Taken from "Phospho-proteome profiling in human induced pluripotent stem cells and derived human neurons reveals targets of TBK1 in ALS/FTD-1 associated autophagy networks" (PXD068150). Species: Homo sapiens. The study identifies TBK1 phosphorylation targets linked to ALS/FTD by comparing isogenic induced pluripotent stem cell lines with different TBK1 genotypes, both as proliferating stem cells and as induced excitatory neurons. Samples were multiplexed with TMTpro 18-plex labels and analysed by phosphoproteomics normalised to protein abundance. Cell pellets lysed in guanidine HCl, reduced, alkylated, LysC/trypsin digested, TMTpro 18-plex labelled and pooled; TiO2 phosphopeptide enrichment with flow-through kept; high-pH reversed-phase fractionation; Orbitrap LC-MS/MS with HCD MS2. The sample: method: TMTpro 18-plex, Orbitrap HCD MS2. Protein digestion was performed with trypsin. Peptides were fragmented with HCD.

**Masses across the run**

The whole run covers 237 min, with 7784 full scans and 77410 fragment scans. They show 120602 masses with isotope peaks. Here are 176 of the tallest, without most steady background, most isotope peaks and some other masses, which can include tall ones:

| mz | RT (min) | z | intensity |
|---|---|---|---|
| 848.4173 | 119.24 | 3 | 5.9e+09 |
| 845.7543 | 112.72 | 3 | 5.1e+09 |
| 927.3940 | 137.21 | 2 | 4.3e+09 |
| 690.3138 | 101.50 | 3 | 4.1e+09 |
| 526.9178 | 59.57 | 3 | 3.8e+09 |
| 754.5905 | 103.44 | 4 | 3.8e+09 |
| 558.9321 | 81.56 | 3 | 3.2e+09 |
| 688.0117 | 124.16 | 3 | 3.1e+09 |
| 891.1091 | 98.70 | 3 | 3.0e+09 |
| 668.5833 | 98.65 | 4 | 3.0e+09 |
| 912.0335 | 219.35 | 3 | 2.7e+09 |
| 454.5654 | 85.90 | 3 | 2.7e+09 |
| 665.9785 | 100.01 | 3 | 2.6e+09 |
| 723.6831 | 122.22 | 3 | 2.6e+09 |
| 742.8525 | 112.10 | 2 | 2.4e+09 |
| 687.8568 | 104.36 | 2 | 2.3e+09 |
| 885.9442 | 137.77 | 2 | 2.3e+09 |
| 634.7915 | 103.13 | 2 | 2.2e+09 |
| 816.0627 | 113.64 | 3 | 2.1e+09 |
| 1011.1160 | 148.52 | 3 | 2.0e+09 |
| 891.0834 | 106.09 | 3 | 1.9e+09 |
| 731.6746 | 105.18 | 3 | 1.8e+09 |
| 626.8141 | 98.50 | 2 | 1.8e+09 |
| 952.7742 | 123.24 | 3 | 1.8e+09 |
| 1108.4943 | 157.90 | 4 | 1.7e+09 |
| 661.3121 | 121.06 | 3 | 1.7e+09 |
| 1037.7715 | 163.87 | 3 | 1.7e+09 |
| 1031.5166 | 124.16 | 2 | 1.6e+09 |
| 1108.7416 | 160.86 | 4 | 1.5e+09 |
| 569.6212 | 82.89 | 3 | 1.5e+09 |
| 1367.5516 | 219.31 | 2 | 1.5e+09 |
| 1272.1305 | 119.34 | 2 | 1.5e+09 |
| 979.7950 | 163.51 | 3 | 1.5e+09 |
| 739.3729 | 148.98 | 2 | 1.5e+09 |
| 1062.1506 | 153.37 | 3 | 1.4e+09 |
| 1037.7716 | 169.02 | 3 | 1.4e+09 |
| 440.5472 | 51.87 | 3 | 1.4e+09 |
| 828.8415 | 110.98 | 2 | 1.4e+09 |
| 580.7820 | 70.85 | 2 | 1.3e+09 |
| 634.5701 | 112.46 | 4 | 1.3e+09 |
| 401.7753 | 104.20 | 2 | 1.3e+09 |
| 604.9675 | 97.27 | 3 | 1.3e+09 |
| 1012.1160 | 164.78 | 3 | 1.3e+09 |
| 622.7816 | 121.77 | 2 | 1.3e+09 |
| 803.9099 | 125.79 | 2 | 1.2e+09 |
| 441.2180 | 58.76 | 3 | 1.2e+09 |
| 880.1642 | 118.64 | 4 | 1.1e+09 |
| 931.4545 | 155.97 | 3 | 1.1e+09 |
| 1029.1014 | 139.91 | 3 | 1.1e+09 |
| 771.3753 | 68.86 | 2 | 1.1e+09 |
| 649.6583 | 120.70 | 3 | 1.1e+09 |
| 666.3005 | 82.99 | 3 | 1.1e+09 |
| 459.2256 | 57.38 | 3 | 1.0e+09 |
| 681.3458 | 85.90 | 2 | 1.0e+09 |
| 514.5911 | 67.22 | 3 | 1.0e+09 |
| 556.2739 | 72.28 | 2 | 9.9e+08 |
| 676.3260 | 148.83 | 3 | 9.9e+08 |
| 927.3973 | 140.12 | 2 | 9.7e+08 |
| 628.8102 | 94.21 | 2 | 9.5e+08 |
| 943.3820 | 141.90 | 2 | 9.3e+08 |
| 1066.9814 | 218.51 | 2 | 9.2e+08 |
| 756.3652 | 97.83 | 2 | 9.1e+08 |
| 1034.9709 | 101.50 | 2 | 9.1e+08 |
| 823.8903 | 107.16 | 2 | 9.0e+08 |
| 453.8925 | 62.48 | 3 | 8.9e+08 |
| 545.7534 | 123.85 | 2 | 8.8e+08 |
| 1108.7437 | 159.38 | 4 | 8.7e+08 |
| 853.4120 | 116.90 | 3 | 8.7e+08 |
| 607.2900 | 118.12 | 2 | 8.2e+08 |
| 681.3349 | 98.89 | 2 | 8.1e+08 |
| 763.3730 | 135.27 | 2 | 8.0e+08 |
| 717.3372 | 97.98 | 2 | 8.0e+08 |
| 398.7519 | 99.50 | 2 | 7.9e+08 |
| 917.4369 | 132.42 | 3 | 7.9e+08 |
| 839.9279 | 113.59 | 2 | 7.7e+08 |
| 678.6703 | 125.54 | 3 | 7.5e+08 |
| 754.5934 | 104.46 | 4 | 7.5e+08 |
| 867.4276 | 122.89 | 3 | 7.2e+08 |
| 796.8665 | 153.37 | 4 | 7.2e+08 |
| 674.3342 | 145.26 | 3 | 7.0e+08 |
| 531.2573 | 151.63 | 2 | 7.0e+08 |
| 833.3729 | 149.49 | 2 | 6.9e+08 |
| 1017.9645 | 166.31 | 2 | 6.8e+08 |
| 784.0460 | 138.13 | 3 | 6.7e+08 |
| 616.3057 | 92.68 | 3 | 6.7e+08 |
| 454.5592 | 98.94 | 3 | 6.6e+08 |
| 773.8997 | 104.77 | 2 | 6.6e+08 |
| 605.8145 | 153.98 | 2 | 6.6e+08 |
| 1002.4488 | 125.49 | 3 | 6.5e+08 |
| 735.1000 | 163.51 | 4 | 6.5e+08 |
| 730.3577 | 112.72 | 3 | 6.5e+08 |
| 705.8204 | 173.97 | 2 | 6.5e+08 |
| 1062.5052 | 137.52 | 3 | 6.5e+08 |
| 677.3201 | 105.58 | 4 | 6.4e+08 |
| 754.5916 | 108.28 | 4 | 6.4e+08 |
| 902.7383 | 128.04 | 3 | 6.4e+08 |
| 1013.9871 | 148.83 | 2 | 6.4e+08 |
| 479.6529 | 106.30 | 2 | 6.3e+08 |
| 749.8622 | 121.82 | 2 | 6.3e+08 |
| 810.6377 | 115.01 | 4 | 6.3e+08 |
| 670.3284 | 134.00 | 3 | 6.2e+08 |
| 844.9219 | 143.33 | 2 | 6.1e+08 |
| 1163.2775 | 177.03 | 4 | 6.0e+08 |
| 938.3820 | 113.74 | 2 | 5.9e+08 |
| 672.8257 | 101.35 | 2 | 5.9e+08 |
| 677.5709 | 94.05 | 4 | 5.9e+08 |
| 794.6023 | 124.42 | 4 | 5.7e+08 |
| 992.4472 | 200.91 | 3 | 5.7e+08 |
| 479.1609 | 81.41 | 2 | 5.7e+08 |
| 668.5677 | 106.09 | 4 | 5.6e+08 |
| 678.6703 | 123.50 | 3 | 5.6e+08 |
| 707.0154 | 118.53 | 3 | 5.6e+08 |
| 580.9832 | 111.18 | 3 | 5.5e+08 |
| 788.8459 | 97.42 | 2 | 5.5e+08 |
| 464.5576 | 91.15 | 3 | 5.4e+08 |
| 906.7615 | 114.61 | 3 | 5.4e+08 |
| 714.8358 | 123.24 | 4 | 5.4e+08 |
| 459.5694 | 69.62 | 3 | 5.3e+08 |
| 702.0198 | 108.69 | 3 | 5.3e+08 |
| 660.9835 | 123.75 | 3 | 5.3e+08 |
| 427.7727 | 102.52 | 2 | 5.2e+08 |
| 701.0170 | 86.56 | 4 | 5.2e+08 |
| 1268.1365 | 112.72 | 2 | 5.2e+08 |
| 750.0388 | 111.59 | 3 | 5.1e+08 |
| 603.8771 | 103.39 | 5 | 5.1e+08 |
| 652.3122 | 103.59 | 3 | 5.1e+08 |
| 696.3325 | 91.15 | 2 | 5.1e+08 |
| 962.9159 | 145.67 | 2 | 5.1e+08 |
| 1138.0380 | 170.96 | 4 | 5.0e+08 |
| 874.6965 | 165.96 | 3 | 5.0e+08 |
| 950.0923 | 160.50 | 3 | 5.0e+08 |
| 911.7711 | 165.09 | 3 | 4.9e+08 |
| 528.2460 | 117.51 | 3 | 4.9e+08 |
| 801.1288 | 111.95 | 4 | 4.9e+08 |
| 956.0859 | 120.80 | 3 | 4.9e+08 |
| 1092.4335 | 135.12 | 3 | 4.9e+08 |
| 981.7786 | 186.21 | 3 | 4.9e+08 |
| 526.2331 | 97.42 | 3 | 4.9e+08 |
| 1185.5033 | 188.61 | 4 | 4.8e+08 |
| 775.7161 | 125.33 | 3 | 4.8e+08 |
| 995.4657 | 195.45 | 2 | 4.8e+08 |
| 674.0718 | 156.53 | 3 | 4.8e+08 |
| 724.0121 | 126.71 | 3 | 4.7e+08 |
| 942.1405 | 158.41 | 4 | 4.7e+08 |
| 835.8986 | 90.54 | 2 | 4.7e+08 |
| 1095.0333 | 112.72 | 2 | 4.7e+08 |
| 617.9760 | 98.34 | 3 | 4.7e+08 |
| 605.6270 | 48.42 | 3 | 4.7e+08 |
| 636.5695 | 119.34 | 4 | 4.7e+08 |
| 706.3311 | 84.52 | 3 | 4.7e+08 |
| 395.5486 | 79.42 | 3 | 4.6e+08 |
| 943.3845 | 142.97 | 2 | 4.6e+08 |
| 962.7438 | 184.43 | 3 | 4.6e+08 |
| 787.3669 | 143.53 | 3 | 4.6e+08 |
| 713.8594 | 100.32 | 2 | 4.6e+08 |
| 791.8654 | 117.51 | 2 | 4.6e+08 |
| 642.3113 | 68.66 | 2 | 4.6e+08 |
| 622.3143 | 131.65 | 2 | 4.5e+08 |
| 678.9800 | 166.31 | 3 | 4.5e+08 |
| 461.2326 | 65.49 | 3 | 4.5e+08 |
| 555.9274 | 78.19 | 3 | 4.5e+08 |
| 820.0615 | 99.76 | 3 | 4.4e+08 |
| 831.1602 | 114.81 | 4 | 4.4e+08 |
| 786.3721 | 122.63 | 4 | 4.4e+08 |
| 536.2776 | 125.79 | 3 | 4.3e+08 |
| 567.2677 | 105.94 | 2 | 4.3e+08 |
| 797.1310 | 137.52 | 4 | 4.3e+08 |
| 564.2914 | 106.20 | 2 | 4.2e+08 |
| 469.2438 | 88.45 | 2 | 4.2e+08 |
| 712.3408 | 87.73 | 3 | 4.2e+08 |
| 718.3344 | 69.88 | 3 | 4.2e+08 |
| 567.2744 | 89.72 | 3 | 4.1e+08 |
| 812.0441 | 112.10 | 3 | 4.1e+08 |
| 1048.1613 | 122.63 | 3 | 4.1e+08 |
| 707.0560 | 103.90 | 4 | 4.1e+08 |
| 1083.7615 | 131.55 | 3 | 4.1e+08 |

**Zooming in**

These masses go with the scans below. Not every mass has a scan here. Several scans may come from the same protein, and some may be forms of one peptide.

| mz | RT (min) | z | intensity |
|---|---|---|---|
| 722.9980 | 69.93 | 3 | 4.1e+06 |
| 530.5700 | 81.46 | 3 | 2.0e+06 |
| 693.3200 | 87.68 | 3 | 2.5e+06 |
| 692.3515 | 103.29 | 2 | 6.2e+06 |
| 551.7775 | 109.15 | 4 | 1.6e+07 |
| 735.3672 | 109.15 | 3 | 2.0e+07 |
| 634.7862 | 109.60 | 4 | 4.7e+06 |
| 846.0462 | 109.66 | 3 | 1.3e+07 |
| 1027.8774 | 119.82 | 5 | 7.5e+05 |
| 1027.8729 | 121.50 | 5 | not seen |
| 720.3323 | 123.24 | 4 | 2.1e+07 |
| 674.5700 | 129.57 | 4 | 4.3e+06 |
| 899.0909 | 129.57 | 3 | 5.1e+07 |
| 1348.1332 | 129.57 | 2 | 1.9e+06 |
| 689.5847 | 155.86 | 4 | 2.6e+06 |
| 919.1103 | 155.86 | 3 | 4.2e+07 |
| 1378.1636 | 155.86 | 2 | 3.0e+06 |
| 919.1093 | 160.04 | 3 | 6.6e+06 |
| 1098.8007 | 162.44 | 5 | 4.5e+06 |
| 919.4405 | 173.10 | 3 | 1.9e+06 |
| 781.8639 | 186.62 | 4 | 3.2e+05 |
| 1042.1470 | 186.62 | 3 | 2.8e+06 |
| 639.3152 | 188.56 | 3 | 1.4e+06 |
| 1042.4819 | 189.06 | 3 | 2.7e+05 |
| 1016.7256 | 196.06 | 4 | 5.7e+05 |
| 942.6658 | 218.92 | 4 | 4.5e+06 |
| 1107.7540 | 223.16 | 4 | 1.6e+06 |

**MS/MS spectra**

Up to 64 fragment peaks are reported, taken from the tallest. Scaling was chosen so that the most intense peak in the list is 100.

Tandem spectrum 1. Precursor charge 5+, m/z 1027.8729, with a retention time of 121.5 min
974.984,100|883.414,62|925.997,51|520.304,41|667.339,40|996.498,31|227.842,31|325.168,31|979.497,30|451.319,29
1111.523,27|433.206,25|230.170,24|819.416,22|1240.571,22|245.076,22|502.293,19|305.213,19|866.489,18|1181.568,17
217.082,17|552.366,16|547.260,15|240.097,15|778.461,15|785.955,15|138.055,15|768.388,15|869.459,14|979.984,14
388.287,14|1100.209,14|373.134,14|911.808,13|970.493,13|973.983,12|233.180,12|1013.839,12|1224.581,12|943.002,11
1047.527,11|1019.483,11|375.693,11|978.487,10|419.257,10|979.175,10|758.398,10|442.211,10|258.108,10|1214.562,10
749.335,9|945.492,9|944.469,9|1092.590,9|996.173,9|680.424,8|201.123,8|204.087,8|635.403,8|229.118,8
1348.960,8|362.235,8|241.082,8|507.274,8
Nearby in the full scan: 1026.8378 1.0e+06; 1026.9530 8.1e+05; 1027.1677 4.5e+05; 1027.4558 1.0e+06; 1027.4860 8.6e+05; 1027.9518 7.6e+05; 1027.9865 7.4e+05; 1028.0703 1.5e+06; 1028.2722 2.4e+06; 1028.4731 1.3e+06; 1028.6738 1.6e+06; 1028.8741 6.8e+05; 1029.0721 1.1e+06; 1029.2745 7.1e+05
Shortlist:
1. (+304.21)-GGTM(+15.99)TDLDEQEDESM(+15.99)ETTGK(+304.21)DEDENS(+79.97)TGNK(+304.21)GEQTK(+304.21) [35%]
2. (+304.21)-GGTM(+15.99)TDLDEQEDES(+79.97)M(+15.99)ETTGK(+304.21)DEDENSTGNK(+304.21)GEQTK(+304.21) [25%]
3. (+304.21)-GGTM(+15.99)TDLDEQEDESM(+15.99)ET(+79.97)TGK(+304.21)DEDENSTGNK(+304.21)GEQTK(+304.21) [10%]
4. (+304.21)-GGTM(+15.99)TDLDEQEDESM(+15.99)ETT(+79.97)GK(+304.21)DEDENSTGNK(+304.21)GEQTK(+304.21) [10%]
Peak identities for the leading candidate:
451.32  y1
552.37  y2
680.42  y3
866.49  y5
785.96  y9^2
869.46  y10^2
362.24  b1
419.26  b2
520.30  b3
667.34  b4
768.39  b5
883.41  b6
996.50  b7
1111.52  b8
1240.57  b9
502.29  b3-18
819.42  b6-64
978.49  b7-18
1047.53  b8-64
373.13  internal DEQ
305.21  whole tag

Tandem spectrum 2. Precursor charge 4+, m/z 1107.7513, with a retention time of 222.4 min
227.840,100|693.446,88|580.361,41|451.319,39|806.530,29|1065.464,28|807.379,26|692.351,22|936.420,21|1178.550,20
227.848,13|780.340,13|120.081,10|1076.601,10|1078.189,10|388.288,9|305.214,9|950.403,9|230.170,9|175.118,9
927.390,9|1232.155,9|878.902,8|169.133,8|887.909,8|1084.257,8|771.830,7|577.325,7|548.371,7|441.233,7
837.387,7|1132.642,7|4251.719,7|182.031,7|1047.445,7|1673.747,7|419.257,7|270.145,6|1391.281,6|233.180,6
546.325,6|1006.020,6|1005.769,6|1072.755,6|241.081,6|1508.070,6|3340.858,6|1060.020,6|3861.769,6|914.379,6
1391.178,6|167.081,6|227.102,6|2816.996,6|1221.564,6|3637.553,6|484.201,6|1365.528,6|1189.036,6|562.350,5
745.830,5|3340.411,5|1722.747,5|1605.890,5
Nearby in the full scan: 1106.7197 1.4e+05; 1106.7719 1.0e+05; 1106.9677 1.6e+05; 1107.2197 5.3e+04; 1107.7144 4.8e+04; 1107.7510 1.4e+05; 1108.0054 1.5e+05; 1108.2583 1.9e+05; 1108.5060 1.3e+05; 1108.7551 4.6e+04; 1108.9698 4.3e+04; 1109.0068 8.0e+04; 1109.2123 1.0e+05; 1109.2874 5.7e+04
Shortlist: none found

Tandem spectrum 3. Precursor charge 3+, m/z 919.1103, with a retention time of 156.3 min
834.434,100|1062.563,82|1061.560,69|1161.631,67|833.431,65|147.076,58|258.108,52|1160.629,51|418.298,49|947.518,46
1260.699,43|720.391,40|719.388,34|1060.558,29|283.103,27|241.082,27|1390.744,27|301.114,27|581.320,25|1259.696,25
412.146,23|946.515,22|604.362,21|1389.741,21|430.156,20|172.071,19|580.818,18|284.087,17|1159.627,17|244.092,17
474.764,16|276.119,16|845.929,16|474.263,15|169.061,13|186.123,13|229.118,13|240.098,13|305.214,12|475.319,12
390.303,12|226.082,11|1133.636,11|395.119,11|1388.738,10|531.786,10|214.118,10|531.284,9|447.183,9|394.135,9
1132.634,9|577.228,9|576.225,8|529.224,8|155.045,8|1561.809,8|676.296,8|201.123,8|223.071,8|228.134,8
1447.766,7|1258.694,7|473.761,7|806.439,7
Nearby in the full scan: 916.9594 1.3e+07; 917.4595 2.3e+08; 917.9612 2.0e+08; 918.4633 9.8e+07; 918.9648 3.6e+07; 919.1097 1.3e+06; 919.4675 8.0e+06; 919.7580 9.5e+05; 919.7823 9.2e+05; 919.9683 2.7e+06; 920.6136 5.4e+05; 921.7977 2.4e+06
Shortlist:
1. (+304.21)-NSADDEELTNDSLTLSQS(+79.97)K(+304.21) [25%]
2. (+304.21)-NSADDEELTNDSLTLS(+79.97)QSK(+304.21) [15%]
3. (+304.21)-GLPPSVERGYPSSRDS(+79.97)YSSSSR [10%]
Peak identities for the leading candidate:
1160.63  y7
580.82  y7^2
845.93  y12^2
305.21  whole tag
581.32  y7^2 isotope
1161.63  y7 isotope

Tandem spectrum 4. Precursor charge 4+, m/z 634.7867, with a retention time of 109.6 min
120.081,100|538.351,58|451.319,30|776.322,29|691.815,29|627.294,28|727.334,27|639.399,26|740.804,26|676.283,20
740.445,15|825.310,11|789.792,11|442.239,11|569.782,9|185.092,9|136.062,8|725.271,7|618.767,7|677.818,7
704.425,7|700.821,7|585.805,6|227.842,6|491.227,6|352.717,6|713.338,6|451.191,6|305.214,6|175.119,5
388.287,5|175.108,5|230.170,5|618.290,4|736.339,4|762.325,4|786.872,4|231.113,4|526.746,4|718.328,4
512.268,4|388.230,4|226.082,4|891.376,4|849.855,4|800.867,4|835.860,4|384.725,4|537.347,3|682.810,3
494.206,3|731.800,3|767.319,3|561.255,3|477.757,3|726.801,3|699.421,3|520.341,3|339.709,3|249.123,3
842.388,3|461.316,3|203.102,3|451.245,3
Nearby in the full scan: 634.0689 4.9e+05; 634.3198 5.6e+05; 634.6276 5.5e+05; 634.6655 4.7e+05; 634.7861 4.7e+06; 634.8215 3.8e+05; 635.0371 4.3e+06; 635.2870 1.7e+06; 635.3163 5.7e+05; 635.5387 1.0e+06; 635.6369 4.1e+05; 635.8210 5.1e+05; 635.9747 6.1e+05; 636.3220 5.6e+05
Shortlist:
1. (+304.21)-RTHS(+79.97)DAS(+79.97)DDEAFTTSK(+304.21) [95%]
2. (+304.21)-RT(+79.97)HSDAS(+79.97)DDEAFTTSK(+304.21) [5%]
Peak identities for the leading candidate:
451.32  y1
538.35  y2
639.40  y3
740.45  y4
835.86  y12^2
461.32  b1
699.42  b3
491.23  b5^2
526.75  b6^2
725.27  b9^2
789.79  b10^2
825.31  b11^2
520.34  y2-18
786.87  y12-98^2
384.73  b4-98^2
442.24  b5-98^2
477.76  b6-98^2
561.26  b7-98^2
618.77  b8-98^2
676.28  b9-98^2
740.80  b10-98^2
776.32  b11-98^2
849.86  b12-98^2
175.11  internal TT-28
185.09  internal TT-18
203.10  internal TT
231.11  internal FT-18
249.12  internal FT
120.08  imm(F)
305.21  whole tag

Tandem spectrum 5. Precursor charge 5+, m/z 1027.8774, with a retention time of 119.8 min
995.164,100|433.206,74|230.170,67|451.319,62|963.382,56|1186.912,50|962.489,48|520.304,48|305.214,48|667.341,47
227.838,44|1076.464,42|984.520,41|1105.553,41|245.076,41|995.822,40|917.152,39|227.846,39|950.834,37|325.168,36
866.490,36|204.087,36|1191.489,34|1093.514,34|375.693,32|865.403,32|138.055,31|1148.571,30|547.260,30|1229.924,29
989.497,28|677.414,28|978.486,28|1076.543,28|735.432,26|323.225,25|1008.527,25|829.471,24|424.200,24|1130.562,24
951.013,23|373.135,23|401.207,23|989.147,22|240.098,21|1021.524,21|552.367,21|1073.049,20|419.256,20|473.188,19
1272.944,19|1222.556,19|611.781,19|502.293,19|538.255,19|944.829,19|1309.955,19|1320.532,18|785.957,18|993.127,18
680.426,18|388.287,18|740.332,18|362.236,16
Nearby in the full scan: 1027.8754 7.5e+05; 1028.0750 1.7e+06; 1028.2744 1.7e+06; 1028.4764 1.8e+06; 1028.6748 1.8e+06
Shortlist:
1. (+304.21)-GGTM(+15.99)T(+79.97)DLDEQEDESM(+15.99)ETTGK(+304.21)DEDENSTGNK(+304.21)GEQTK(+304.21) [90%]
2. (+304.21)-GGT(+79.97)M(+15.99)TDLDEQEDESM(+15.99)ETTGK(+304.21)DEDENSTGNK(+304.21)GEQTK(+304.21) [10%]
Peak identities for the leading candidate:
451.32  y1
552.37  y2
680.43  y3
866.49  y5
735.43  y8^2
785.96  y9^2
829.47  y10^2
951.01  y12^2
1008.53  y13^2
1073.05  y14^2
1130.56  y15^2
917.15  y17^3
950.83  y18^3
984.52  y19^3
1076.54  y21^3
1105.55  y22^3
1148.57  y23^3
1186.91  y24^3
1229.92  y25^3
362.24  b1
419.26  b2
520.30  b3
667.34  b4
963.38  b6
1076.46  b7
1191.49  b8
1320.53  b9
502.29  b3-18
865.40  b6-98
978.49  b7-98
1093.51  b8-98
1222.56  b9-98
245.08  internal DE
373.14  internal DEQ
473.19  internal DLDE
305.21  whole tag

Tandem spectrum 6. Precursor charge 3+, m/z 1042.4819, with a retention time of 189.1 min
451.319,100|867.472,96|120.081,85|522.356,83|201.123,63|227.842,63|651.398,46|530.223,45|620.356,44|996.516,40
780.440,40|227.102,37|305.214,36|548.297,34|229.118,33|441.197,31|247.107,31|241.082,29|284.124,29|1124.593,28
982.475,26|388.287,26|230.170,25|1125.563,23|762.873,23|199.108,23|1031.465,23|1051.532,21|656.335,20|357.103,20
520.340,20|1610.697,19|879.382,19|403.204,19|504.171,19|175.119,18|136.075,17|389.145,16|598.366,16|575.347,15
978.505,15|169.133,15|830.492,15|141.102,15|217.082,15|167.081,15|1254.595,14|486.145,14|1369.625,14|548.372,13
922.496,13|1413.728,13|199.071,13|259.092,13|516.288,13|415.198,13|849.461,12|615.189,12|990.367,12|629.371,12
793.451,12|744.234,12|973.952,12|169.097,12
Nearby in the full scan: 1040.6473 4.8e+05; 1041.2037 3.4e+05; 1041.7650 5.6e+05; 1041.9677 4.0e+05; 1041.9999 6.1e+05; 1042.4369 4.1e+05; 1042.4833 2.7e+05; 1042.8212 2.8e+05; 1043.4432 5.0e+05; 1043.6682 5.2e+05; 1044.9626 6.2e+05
Shortlist:
1. (+304.21)-SLDPLGS(+79.97)EEEAEASEDDSLHLLGGGGR at M+1 [75%]
2. (+304.21)-SLDPLGSEEEAEASEDDS(+79.97)LHLLGGGGR at M+1 [10%]
Peak identities for the leading candidate:
175.12  y1
403.20  y5
516.29  y6
629.37  y7
620.36  b3
830.49  b5
305.21  whole tag

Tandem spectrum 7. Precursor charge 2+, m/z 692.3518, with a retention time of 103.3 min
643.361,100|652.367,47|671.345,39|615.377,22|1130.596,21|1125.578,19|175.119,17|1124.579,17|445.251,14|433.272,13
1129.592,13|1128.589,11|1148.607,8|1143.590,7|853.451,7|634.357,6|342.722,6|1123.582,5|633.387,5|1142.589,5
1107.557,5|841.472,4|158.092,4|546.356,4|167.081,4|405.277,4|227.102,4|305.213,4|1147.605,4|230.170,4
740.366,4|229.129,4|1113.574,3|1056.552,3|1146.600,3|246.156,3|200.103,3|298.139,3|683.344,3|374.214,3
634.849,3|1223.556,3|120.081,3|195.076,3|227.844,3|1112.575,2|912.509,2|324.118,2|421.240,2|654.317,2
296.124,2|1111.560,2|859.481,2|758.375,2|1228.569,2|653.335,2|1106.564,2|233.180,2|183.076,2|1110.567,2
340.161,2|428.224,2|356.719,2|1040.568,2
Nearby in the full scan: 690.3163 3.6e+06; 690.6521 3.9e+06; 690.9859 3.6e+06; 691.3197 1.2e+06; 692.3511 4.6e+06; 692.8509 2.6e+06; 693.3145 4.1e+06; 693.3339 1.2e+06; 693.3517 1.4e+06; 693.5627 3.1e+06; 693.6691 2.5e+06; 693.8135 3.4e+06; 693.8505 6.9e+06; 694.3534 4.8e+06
Shortlist:
1. (+304.21)-QLS(+79.97)PEAQAR [99%]
Peak identities:
175.12  y1
246.16  y2
374.21  y3
445.25  y4
671.35  y6
433.27  b1
546.36  b2
158.09  y1-17
229.13  y2-17
428.22  y4-17
653.34  y6-18
654.32  y6-17
740.37  y7-98
853.45  y8-98
615.38  b3-98
841.47  b5-98
912.51  b6-98
1040.57  b7-98
405.28  a1
643.36  parent-98^2
683.34  parent-18^2
200.10  internal AQ
227.10  internal PE
298.14  internal PEA
305.21  whole tag

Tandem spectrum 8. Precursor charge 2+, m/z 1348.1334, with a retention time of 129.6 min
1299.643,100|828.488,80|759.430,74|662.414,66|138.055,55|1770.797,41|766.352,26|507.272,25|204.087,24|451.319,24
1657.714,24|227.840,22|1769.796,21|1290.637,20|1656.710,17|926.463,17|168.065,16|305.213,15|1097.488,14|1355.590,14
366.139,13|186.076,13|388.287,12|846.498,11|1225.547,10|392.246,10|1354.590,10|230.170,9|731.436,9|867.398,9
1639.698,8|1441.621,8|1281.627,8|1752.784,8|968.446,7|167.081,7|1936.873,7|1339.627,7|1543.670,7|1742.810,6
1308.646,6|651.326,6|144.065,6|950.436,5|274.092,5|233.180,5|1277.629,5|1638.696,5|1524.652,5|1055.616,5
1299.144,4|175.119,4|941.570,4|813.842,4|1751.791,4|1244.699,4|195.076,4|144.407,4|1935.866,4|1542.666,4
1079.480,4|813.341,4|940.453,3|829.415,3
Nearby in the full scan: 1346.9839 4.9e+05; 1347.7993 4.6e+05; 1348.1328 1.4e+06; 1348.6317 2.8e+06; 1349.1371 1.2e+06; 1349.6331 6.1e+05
Shortlist:
1. (+304.21)-SDGSDTTEQESTNLPS(+79.97)PNK(+304.21) [99%]
Peak identities:
451.32  y1
662.41  y3
829.42  y4
926.46  y5
392.25  b1
507.27  b2
651.33  b4
766.35  b5
867.40  b6
968.45  b7
1097.49  b8
1225.55  b9
1354.59  b10
1441.62  b11
1542.67  b12
1656.71  b13
1769.80  b14
731.44  y4-98
828.49  y5-98
941.57  y6-98
1055.62  y7-98
950.44  b7-18
1079.48  b8-18
1524.65  b12-18
1638.70  b13-18
1639.70  b13-17
1751.79  b14-18
1935.87  b16-98
940.45  a7
1299.14  parent-98^2
1339.63  parent-17^2
305.21  whole tag
1355.59  b10 isotope
1543.67  b12 isotope
1657.71  b13 isotope
1752.78  b14-18 isotope
1770.80  b14 isotope
1936.87  b16-98 isotope

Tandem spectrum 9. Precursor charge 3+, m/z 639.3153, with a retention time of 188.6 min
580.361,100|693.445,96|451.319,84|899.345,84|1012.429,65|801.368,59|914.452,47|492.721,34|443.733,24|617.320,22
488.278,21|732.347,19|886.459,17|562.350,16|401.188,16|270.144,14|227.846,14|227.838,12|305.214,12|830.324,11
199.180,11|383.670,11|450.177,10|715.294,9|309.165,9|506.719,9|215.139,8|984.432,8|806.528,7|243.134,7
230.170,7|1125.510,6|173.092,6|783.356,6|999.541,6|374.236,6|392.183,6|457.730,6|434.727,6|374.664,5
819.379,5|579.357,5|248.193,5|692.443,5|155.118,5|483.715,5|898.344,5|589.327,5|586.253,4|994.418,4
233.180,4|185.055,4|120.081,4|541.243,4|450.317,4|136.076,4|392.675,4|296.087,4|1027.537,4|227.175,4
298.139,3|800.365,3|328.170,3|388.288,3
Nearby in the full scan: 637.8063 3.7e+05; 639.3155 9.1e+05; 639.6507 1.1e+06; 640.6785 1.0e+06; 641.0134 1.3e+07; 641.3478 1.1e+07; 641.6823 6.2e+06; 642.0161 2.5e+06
Shortlist:
1. (+304.21)-S(+79.97)NEDS(+79.97)LILEK(+304.21) [99%]
Peak identities:
451.32  y1
580.36  y2
693.45  y3
806.53  y4
586.25  b2
715.29  b3
830.32  b4
562.35  y2-18
488.28  b2-98
617.32  b3-98
732.35  b4-98
899.35  b5-98
1012.43  b6-98
1125.51  b7-98
199.18  internal LI-28
215.14  internal LE-28
227.18  internal LI
243.13  internal LE
305.21  whole tag

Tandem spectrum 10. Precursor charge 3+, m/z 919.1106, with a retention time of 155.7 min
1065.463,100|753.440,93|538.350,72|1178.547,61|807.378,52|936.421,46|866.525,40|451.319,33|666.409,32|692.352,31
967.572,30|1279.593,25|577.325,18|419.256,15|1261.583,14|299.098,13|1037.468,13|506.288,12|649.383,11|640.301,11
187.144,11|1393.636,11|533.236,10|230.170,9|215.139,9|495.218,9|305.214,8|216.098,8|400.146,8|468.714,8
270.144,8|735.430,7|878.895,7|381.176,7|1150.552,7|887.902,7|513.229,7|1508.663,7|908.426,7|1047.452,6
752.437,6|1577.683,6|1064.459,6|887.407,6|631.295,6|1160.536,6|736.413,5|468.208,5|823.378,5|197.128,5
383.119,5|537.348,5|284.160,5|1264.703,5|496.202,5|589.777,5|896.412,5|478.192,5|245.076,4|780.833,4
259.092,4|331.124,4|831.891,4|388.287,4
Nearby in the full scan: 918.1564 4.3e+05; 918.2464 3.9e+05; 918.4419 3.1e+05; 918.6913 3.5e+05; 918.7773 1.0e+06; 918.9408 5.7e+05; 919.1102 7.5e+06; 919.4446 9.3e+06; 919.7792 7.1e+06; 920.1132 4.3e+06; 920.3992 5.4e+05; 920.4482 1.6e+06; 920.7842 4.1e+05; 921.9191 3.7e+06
Shortlist:
1. (+304.21)-NSADDEELTNDS(+79.97)LTLSQSK(+304.21) [99%]
Peak identities:
451.32  y1
538.35  y2
666.41  y3
753.44  y4
866.53  y5
967.57  y6
419.26  b1
506.29  b2
577.33  b3
692.35  b4
807.38  b5
936.42  b6
1065.46  b7
1178.55  b8
1279.59  b9
1393.64  b10
1508.66  b11
649.38  y3-17
735.43  y4-18
736.41  y4-17
1264.70  y9-98
1047.45  b7-18
1160.54  b8-18
1261.58  b9-18
1577.68  b12-98
908.43  a6
1037.47  a7
1150.55  a8
187.14  internal LT-28
197.13  internal LT-18
215.14  internal LT
216.10  internal TN
245.08  internal DE
259.09  internal EE
331.12  internal TND
495.22  internal S(+79.97)LTL
305.21  whole tag

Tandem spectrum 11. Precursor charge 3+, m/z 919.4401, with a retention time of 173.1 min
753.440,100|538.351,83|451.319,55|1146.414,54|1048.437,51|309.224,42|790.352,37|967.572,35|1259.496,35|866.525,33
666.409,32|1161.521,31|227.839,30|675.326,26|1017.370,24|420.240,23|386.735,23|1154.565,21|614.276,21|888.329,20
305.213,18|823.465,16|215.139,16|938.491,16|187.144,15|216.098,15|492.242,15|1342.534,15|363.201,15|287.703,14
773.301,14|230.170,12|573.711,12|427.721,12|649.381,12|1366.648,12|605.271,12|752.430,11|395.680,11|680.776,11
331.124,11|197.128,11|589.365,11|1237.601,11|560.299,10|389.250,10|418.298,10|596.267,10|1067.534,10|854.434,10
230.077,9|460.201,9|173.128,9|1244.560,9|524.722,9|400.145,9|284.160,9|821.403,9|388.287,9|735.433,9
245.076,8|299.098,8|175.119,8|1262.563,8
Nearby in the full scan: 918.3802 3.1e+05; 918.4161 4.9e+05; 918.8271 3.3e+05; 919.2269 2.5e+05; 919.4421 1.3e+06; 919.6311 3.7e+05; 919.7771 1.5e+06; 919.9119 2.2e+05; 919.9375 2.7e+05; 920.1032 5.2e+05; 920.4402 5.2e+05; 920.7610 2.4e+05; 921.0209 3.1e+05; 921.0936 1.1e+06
Compared with scan 10, the neutral mass is about 0.99 Da heavier. The peaks in common include that scan's y1, y2, y3, y4, y5 and y6. Shifted by that mass: that scan's b1 to 420.24.
Shortlist:
1. (+304.21)-N(+0.98)S(+79.97)ADDEELTNDSLTLSQSK(+304.21) [90%]
Peak identities:
451.32  y1
538.35  y2
666.41  y3
753.44  y4
866.53  y5
967.57  y6
420.24  b1
773.30  b4
888.33  b5
1017.37  b6
1146.41  b7
1259.50  b8
649.38  y3-17
735.43  y4-18
560.30  b3-98
675.33  b4-98
790.35  b5-98
1048.44  b7-98
1161.52  b8-98
1262.56  b9-98
1342.53  b9-18
187.14  internal LT-28
197.13  internal LT-18
215.14  internal LT
216.10  internal TN
230.08  internal ND
245.08  internal DE
331.12  internal TND
305.21  whole tag

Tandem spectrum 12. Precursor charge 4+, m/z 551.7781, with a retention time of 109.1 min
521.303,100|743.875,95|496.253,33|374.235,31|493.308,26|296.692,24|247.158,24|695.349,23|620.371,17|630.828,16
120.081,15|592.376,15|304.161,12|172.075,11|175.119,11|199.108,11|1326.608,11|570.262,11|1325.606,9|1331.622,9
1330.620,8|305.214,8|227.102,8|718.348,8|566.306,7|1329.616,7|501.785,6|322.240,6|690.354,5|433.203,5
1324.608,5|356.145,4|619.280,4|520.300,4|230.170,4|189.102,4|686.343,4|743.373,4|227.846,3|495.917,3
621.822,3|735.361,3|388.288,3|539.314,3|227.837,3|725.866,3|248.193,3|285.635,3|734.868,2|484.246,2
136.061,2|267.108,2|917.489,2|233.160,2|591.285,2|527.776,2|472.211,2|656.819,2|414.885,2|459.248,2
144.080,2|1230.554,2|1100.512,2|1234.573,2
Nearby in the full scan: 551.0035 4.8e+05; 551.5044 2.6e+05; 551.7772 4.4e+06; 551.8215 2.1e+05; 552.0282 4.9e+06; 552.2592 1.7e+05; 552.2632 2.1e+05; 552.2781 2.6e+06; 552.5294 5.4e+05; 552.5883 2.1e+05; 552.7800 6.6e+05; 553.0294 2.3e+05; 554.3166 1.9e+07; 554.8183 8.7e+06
Shortlist:
1. (+304.21)-S(+79.97)FVPEEEK(+304.21)HEER [99%]
Peak identities:
175.12  y1
304.16  y2
433.20  y3
570.26  y4
285.64  y4^2
501.79  y5^2
566.31  y6^2
630.83  y7^2
695.35  y8^2
743.88  y9^2
496.25  y9^3
472.21  b1
619.28  b2
718.35  b3
621.82  y7-18^2
686.34  y8-18^2
734.87  y9-18^2
735.36  y9-17^2
521.30  b2-98
620.37  b3-98
591.29  a2
690.35  a3
199.11  internal PE-28
227.10  internal PE
267.11  internal HE
356.15  internal PEE
917.49  internal PEEEK(+304.21)
120.08  imm(F)
305.21  whole tag

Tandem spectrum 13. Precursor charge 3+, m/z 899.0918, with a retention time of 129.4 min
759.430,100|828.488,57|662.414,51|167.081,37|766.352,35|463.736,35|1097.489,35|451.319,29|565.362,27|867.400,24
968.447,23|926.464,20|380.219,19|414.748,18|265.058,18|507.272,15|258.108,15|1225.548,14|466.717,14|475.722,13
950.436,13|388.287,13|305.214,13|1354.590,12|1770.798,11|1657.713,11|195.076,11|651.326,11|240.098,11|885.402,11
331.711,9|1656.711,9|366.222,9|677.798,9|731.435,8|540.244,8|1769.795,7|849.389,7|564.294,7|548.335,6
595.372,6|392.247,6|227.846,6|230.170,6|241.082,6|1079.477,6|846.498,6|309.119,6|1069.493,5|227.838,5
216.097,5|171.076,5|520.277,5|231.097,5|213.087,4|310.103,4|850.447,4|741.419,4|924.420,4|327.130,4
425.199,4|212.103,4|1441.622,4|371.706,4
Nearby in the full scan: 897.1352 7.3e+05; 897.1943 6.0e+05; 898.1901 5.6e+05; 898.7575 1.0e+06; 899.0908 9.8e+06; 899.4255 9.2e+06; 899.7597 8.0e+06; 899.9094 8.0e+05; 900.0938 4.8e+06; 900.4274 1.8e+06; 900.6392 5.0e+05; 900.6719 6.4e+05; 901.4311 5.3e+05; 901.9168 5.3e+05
Same neutral mass as scan 8, at another charge and at about the same time. The peaks in common include scan 8's b9, b10, b11, b13, b14, y1, y3 and y5.
Shortlist:
1. (+304.21)-SDGSDTTEQESTNLPS(+79.97)PNK(+304.21) [99%]
Peak identities:
451.32  y1
565.36  y2
662.41  y3
331.71  y3^2
926.46  y5
463.74  y5^2
520.28  y6^2
392.25  b1
507.27  b2
564.29  b3
651.33  b4
766.35  b5
867.40  b6
968.45  b7
1097.49  b8
1225.55  b9
1354.59  b10
1441.62  b11
1656.71  b13
1769.80  b14
548.34  y2-17
731.44  y4-98
366.22  y4-98^2
828.49  y5-98
414.75  y5-98^2
849.39  b6-18
950.44  b7-18
1079.48  b8-18
1069.49  a8
212.10  internal PN
213.09  internal TE-18
216.10  internal TN
231.10  internal TE
240.10  internal EQ-18
258.11  internal EQ
265.06  internal PS(+79.97)
305.21  whole tag
1657.71  b13 isotope
1770.80  b14 isotope

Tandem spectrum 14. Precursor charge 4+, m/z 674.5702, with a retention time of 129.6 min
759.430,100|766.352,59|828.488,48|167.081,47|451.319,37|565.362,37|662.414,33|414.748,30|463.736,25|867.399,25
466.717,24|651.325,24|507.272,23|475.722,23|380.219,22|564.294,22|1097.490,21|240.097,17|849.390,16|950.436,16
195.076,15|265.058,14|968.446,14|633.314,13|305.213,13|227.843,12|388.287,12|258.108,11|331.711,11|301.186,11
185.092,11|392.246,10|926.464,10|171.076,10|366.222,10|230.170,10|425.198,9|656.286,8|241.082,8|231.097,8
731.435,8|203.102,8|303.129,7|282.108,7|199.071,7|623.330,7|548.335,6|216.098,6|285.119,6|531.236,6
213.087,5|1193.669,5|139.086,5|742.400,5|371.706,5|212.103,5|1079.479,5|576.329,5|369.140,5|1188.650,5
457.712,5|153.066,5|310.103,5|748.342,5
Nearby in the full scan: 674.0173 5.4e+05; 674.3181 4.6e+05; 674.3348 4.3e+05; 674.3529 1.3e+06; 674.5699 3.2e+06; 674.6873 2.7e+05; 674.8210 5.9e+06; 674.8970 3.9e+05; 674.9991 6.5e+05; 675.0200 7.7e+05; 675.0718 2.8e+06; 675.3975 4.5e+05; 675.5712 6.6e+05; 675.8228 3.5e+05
Same neutral mass as scan 8, at another charge and at about the same time. Shared peaks include that scan's b4, b5, b6, b7, b8, y1, y3 and y5.
Shortlist:
1. (+304.21)-SDGSDTTEQESTNLPS(+79.97)PNK(+304.21) [99%]
Peak identities:
451.32  y1
565.36  y2
662.41  y3
331.71  y3^2
926.46  y5
463.74  y5^2
392.25  b1
507.27  b2
564.29  b3
651.33  b4
766.35  b5
867.40  b6
968.45  b7
1097.49  b8
548.34  y2-17
731.44  y4-98
366.22  y4-98^2
828.49  y5-98
414.75  y5-98^2
633.31  b4-18
748.34  b5-18
849.39  b6-18
950.44  b7-18
1079.48  b8-18
623.33  a4
185.09  internal TT-18
203.10  internal TT
212.10  internal PN
213.09  internal TE-18
216.10  internal TN
231.10  internal TE
240.10  internal EQ-18
258.11  internal EQ
265.06  internal PS(+79.97)
285.12  internal STN-18
303.13  internal STN
305.21  whole tag

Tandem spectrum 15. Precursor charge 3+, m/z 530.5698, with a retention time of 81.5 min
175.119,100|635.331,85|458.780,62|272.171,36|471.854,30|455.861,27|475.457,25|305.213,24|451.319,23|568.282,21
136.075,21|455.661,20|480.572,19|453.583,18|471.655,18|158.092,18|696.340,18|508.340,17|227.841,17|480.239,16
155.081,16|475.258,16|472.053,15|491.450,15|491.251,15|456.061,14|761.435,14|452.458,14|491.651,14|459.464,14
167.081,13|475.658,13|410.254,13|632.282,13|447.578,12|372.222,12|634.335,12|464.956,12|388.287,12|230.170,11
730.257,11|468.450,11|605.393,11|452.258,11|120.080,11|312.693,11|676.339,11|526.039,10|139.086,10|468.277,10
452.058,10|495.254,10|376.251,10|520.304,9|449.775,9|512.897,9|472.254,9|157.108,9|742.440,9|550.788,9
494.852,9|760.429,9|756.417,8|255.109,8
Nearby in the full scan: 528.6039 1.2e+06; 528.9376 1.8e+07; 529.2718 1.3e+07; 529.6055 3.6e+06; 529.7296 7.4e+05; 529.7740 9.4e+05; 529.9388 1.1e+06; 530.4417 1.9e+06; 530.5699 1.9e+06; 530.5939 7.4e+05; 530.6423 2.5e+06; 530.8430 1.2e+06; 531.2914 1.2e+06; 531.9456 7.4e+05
Shortlist:
1. (+304.21)-ASGDPGASGM(+15.99)S(+79.97)PR [90%]
2. (+304.21)-ASGDPGAS(+79.97)GM(+15.99)SPR [5%]
Peak identities for the leading candidate:
175.12  y1
272.17  y2
730.26  y6
376.25  b1
520.30  b3
635.33  b4
157.11  y1-18
158.09  y1-17
632.28  y6-98
305.21  whole tag

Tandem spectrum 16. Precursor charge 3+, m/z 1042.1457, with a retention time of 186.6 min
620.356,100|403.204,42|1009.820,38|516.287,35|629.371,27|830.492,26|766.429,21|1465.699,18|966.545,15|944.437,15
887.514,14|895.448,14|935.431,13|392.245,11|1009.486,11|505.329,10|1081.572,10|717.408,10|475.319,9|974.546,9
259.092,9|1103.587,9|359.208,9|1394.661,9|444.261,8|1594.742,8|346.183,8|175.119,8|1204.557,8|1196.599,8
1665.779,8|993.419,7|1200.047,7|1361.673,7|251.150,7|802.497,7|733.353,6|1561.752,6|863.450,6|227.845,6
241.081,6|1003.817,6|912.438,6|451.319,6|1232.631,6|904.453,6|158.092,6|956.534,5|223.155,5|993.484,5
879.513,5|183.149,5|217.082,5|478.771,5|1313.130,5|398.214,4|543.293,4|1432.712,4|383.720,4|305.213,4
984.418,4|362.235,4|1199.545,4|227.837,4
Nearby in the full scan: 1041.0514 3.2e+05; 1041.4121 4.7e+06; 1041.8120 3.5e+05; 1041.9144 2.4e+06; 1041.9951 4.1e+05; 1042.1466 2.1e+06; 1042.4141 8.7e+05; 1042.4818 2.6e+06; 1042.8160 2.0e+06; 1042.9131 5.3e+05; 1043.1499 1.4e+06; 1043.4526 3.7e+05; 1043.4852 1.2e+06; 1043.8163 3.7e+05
Shortlist:
1. (+304.21)-SLDPLGSEEEAEAS(+79.97)EDDSLHLLGGGGR [99%]
Peak identities:
175.12  y1
346.18  y4
403.20  y5
516.29  y6
629.37  y7
766.43  y8
383.72  y8^2
879.51  y9
966.55  y10
1081.57  y11
1196.60  y12
392.25  b1
505.33  b2
620.36  b3
717.41  b4
830.49  b5
887.51  b6
974.55  b7
1103.59  b8
1232.63  b9
1361.67  b10
1432.71  b11
1561.75  b12
158.09  y1-17
1394.66  y14-98
1465.70  y15-98
733.35  y15-98^2
1594.74  y16-98
1665.78  y17-98
956.53  b7-18
1199.55  b20-98^2
802.50  a5
1009.49  parent-98^3
217.08  internal SE
223.16  internal LH-28
241.08  internal EE-18
251.15  internal LH
259.09  internal EE
305.21  whole tag
1009.82  parent-98^3 isotope
1200.05  b20-98^2 isotope

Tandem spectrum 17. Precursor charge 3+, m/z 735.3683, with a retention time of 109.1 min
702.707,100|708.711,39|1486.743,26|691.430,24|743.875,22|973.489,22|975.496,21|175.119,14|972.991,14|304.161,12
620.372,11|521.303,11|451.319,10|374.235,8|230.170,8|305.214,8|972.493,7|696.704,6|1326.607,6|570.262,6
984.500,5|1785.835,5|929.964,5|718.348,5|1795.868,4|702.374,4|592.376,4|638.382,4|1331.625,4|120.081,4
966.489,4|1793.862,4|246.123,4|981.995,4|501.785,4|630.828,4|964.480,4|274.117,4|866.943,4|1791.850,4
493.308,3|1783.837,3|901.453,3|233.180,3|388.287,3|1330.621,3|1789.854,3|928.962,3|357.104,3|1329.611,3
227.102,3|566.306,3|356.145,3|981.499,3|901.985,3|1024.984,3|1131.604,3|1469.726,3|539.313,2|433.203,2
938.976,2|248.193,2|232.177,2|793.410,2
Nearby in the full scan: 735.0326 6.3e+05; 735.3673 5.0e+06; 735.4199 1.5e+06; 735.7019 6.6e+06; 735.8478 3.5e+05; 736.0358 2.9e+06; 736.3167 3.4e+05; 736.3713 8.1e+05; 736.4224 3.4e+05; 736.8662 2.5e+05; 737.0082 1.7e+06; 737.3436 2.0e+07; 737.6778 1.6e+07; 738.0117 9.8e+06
The same neutral mass as scan 12, in a different charge state and at about the same time. Shared peaks include that scan's y1, y2, y3, y4, y5^2, y6^2, y7^2 and y9^2.
Shortlist:
1. (+304.21)-S(+79.97)FVPEEEK(+304.21)HEER [99%]
Peak identities:
175.12  y1
304.16  y2
433.20  y3
570.26  y4
501.79  y5^2
1131.60  y6
566.31  y6^2
630.83  y7^2
1486.74  y9
743.88  y9^2
793.41  y10^2
866.94  y11^2
718.35  b3
1469.73  y9-17
521.30  b2-98
620.37  b3-98
901.99  b10-98^2
702.71  parent-98^3
227.10  internal PE
356.15  internal PEE
120.08  imm(F)
305.21  whole tag

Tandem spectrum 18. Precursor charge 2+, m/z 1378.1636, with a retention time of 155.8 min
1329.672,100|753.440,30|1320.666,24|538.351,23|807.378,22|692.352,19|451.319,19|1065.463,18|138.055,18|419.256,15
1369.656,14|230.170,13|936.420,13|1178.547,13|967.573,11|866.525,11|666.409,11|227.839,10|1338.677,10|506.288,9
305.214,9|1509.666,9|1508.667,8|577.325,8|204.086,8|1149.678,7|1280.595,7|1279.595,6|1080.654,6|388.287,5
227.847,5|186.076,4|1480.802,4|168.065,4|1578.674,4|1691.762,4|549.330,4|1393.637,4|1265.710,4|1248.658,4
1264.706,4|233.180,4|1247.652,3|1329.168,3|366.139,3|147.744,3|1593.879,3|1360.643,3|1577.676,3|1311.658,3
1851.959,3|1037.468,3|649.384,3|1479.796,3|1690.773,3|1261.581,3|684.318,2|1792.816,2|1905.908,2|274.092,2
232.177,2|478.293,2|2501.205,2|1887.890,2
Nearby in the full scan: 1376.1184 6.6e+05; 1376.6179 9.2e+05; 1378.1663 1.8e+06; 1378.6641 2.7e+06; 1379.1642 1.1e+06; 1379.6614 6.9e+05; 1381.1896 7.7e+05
The same neutral mass as scan 10, at another charge and at about the same time. The peaks in common include scan 10's b10, b11, y1, y2, y3, y4, y5 and y6.
Shortlist:
1. (+304.21)-NSADDEELTNDS(+79.97)LTLSQSK(+304.21) [99%]
Peak identities:
451.32  y1
538.35  y2
666.41  y3
753.44  y4
866.53  y5
967.57  y6
1080.65  y7
1247.65  y8
419.26  b1
506.29  b2
577.33  b3
692.35  b4
807.38  b5
936.42  b6
1065.46  b7
1178.55  b8
1279.60  b9
1393.64  b10
1508.67  b11
649.38  y3-17
1149.68  y8-98
1264.71  y9-98
1479.80  y11-98
1261.58  b9-18
1577.68  b12-98
1690.77  b13-98
478.29  a2
549.33  a3
1037.47  a7
1329.17  parent-98^2
1369.66  parent-17^2
305.21  whole tag
1248.66  y8 isotope
1265.71  y9-98 isotope
1280.60  b9 isotope
1480.80  y11-98 isotope
1509.67  b11 isotope
1578.67  b12-98 isotope
1691.76  b13-98 isotope

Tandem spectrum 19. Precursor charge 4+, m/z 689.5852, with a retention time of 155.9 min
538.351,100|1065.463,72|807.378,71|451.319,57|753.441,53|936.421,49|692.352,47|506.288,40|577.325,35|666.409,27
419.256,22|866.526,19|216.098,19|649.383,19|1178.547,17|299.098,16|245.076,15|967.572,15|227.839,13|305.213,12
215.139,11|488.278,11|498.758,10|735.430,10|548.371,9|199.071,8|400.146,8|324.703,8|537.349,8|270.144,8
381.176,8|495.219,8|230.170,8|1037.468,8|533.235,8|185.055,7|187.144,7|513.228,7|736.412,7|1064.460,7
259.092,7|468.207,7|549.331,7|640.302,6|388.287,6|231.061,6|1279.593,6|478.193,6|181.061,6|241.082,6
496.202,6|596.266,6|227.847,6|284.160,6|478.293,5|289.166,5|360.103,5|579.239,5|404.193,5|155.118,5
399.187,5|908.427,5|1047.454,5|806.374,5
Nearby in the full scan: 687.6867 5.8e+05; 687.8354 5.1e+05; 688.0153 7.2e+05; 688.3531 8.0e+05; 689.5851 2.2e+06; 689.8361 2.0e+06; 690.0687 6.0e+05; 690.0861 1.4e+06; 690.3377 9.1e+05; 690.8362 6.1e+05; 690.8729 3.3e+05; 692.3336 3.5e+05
Same neutral mass as scan 18, at another charge and at about the same time. The peaks in common include that scan's b8, b9, y1, y2, y3, y4, y5 and y6.
Shortlist:
1. (+304.21)-NSADDEELTNDS(+79.97)LTLSQSK(+304.21) [95%]
Peak identities:
451.32  y1
538.35  y2
666.41  y3
753.44  y4
866.53  y5
967.57  y6
419.26  b1
506.29  b2
577.33  b3
692.35  b4
807.38  b5
936.42  b6
1065.46  b7
1178.55  b8
1279.59  b9
649.38  y3-17
324.70  y3-18^2
735.43  y4-18
736.41  y4-17
488.28  b2-18
1047.45  b7-18
478.29  a2
549.33  a3
908.43  a6
1037.47  a7
187.14  internal LT-28
215.14  internal LT
216.10  internal TN
231.06  internal DD
241.08  internal EE-18
245.08  internal DE
259.09  internal EE
360.10  internal DDE
495.22  internal S(+79.97)LTL
305.21  whole tag

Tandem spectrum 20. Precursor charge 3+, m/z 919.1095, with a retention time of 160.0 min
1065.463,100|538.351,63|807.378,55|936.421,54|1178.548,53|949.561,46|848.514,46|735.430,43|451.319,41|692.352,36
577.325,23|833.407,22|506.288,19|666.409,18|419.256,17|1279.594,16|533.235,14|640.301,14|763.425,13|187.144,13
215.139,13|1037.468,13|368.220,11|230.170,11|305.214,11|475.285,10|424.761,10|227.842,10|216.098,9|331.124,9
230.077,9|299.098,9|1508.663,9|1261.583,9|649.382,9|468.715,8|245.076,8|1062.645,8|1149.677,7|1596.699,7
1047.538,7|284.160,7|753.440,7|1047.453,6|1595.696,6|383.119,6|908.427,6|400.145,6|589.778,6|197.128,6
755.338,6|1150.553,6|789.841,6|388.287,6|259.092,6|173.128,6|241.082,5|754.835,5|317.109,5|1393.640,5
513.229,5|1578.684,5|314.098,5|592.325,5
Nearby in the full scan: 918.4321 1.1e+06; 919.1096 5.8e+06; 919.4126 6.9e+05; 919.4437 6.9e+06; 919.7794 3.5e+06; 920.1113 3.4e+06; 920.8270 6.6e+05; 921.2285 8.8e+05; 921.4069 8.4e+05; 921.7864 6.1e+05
The same precursor as scan 10, but 4 min later. A modification may sit on another residue here, which would move the fragments between the two sites. Recurring here: scan 10's b7, b8, b9, b10, b11, y1, y2 and y3.
Shortlist:
1. (+304.21)-NSADDEELTNDSLTLS(+79.97)QSK(+304.21) [99%]
Peak identities:
451.32  y1
538.35  y2
666.41  y3
833.41  y4
1047.54  y6
419.26  b1
506.29  b2
577.33  b3
692.35  b4
807.38  b5
936.42  b6
1065.46  b7
1178.55  b8
1279.59  b9
1393.64  b10
1508.66  b11
1595.70  b12
649.38  y3-17
735.43  y4-98
368.22  y4-98^2
848.51  y5-98
424.76  y5-98^2
949.56  y6-98
475.29  y6-98^2
1062.65  y7-98
1149.68  y8-98
1047.45  b7-18
1261.58  b9-18
908.43  a6
1037.47  a7
1150.55  a8
187.14  internal LT-28
197.13  internal LT-18
215.14  internal LT
216.10  internal TN
230.08  internal ND
241.08  internal EE-18
245.08  internal DE
259.09  internal EE
299.10  internal NDS-18
317.11  internal NDS
331.12  internal TND
305.21  whole tag
1596.70  b12 isotope

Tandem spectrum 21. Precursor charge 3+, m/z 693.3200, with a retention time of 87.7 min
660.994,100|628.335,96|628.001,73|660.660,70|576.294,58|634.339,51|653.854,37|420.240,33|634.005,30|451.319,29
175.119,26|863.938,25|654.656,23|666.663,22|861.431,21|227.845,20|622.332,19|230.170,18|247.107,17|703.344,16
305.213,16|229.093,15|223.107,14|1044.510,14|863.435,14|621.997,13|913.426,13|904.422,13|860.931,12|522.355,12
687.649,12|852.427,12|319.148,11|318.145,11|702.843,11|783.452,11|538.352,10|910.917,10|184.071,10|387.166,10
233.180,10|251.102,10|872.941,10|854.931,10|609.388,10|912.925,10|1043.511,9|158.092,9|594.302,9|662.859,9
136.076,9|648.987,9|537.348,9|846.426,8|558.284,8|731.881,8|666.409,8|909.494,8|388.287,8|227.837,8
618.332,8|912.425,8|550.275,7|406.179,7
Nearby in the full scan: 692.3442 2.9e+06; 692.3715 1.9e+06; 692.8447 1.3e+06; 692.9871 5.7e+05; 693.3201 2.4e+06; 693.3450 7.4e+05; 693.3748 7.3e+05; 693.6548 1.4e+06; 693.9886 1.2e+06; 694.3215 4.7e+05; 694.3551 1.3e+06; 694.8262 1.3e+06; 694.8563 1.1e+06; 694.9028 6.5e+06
Shortlist:
1. (+304.21)-DSS(+79.97)PSGRGS(+79.97)SSSAK(+304.21) [60%]
2. (+304.21)-DSS(+79.97)PS(+79.97)GRGSSSSAK(+304.21) [20%]
3. (+304.21)-DSS(+79.97)PSGRGSSS(+79.97)SAK(+304.21) [5%]
Peak identities for the leading candidate:
451.32  y1
522.36  y2
609.39  y3
783.45  y5
702.84  y11^2
420.24  b1
909.49  y7-98
653.85  y11-98^2
576.29  b3-98
660.66  parent-98^3
687.65  parent-17^3
305.21  whole tag
660.99  parent-98^3 isotope
703.34  y11^2 isotope

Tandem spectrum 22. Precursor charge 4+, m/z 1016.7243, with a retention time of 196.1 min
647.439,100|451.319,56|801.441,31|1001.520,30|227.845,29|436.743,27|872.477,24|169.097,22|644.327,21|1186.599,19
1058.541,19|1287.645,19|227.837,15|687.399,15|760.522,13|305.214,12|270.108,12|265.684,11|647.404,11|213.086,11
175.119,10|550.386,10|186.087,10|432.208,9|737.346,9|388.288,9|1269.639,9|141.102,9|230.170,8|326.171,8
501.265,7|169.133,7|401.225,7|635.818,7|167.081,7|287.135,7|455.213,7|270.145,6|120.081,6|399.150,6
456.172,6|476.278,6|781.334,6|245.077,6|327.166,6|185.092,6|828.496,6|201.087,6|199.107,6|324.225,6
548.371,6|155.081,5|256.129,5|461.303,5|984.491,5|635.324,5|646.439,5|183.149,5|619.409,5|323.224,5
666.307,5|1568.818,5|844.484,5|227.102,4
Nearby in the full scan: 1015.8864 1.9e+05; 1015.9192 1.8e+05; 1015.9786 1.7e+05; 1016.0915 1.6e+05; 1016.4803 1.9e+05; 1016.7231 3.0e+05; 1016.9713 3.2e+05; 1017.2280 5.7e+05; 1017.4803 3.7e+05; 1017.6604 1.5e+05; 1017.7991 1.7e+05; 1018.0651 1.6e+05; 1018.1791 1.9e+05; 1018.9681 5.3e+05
Shortlist: no peptide assigned

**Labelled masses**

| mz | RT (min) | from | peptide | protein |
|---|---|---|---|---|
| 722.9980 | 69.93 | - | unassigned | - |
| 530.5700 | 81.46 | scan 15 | (+304.21)-ASGDPGASGM(+15.99)S(+79.97)PR (site uncertain) | RBM15B |
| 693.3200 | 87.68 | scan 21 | (+304.21)-DSS(+79.97)PSGRGS(+79.97)SSSAK(+304.21) (site uncertain) | RBM15B |
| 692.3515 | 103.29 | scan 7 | (+304.21)-QLS(+79.97)PEAQAR | PHF14 |
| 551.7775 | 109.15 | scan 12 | (+304.21)-S(+79.97)FVPEEEK(+304.21)HEER | PHF14 |
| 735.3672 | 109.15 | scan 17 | (+304.21)-S(+79.97)FVPEEEK(+304.21)HEER | PHF14 |
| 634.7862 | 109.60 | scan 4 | (+304.21)-RTHS(+79.97)DAS(+79.97)DDEAFTTSK(+304.21) (site uncertain) | ARHGAP5 |
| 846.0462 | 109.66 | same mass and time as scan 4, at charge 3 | (+304.21)-RTHS(+79.97)DAS(+79.97)DDEAFTTSK(+304.21) (site uncertain) | ARHGAP5 |
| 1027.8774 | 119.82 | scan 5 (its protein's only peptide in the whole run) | (+304.21)-GGTM(+15.99)T(+79.97)DLDEQEDESM(+15.99)ETTGK(+304.21)DEDENSTGNK(+304.21)GEQTK(+304.21) (site uncertain) | SMARCC2 (rests on one peptide) |
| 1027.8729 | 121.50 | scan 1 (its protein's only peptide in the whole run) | (+304.21)-GGTM(+15.99)TDLDEQEDESM(+15.99)ETTGK(+304.21)DEDENS(+79.97)TGNK(+304.21)GEQTK(+304.21) (site uncertain) | SMARCC2 (rests on one peptide) |
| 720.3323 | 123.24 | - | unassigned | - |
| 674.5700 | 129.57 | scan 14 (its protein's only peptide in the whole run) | (+304.21)-SDGSDTTEQESTNLPS(+79.97)PNK(+304.21) | CRYBG3 (rests on one peptide) |
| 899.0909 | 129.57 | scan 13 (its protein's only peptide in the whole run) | (+304.21)-SDGSDTTEQESTNLPS(+79.97)PNK(+304.21) | CRYBG3 (rests on one peptide) |
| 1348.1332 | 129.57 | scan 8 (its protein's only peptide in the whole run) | (+304.21)-SDGSDTTEQESTNLPS(+79.97)PNK(+304.21) | CRYBG3 (rests on one peptide) |
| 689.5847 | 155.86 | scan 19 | (+304.21)-NSADDEELTNDS(+79.97)LTLSQSK(+304.21) | PHF14 |
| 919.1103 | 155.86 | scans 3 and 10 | (+304.21)-NSADDEELTNDS(+79.97)LTLSQSK(+304.21) | PHF14 |
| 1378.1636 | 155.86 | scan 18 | (+304.21)-NSADDEELTNDS(+79.97)LTLSQSK(+304.21) | PHF14 |
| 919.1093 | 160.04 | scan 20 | (+304.21)-NSADDEELTNDSLTLS(+79.97)QSK(+304.21) | PHF14 |
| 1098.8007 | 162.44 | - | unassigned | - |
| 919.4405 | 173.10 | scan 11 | (+304.21)-N(+0.98)S(+79.97)ADDEELTNDSLTLSQSK(+304.21) | PHF14 |
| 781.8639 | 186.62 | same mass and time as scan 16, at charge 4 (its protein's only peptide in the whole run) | (+304.21)-SLDPLGSEEEAEAS(+79.97)EDDSLHLLGGGGR | PWP2 (rests on one peptide) |
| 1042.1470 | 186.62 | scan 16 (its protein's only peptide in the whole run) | (+304.21)-SLDPLGSEEEAEAS(+79.97)EDDSLHLLGGGGR | PWP2 (rests on one peptide) |
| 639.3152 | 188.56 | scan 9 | (+304.21)-S(+79.97)NEDS(+79.97)LILEK(+304.21) | PHF14 |
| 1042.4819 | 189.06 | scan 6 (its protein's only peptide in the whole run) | (+304.21)-SLDPLGS(+79.97)EEEAEASEDDSLHLLGGGGR at M+1 (site uncertain) | PWP2 (rests on one peptide) |
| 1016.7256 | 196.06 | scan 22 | unassigned | - |
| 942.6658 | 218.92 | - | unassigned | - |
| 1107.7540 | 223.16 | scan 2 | unassigned | - |

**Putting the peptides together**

- Scans 7, 9, 10, 11, 12, 17, 18, 19 and 20: 4 peptides of PHD finger protein 14 (PHF14, O94880). These scans cover residues 279-307, 528-536 and 835-846 of its 948 residues. Scan 3 may belong here too.
- Scans 15 and 21: 2 peptides of Putative RNA-binding protein 15B (RBM15B, Q8NDT2). These scans cover residues 8-21 and 99-111 of its 890 residues.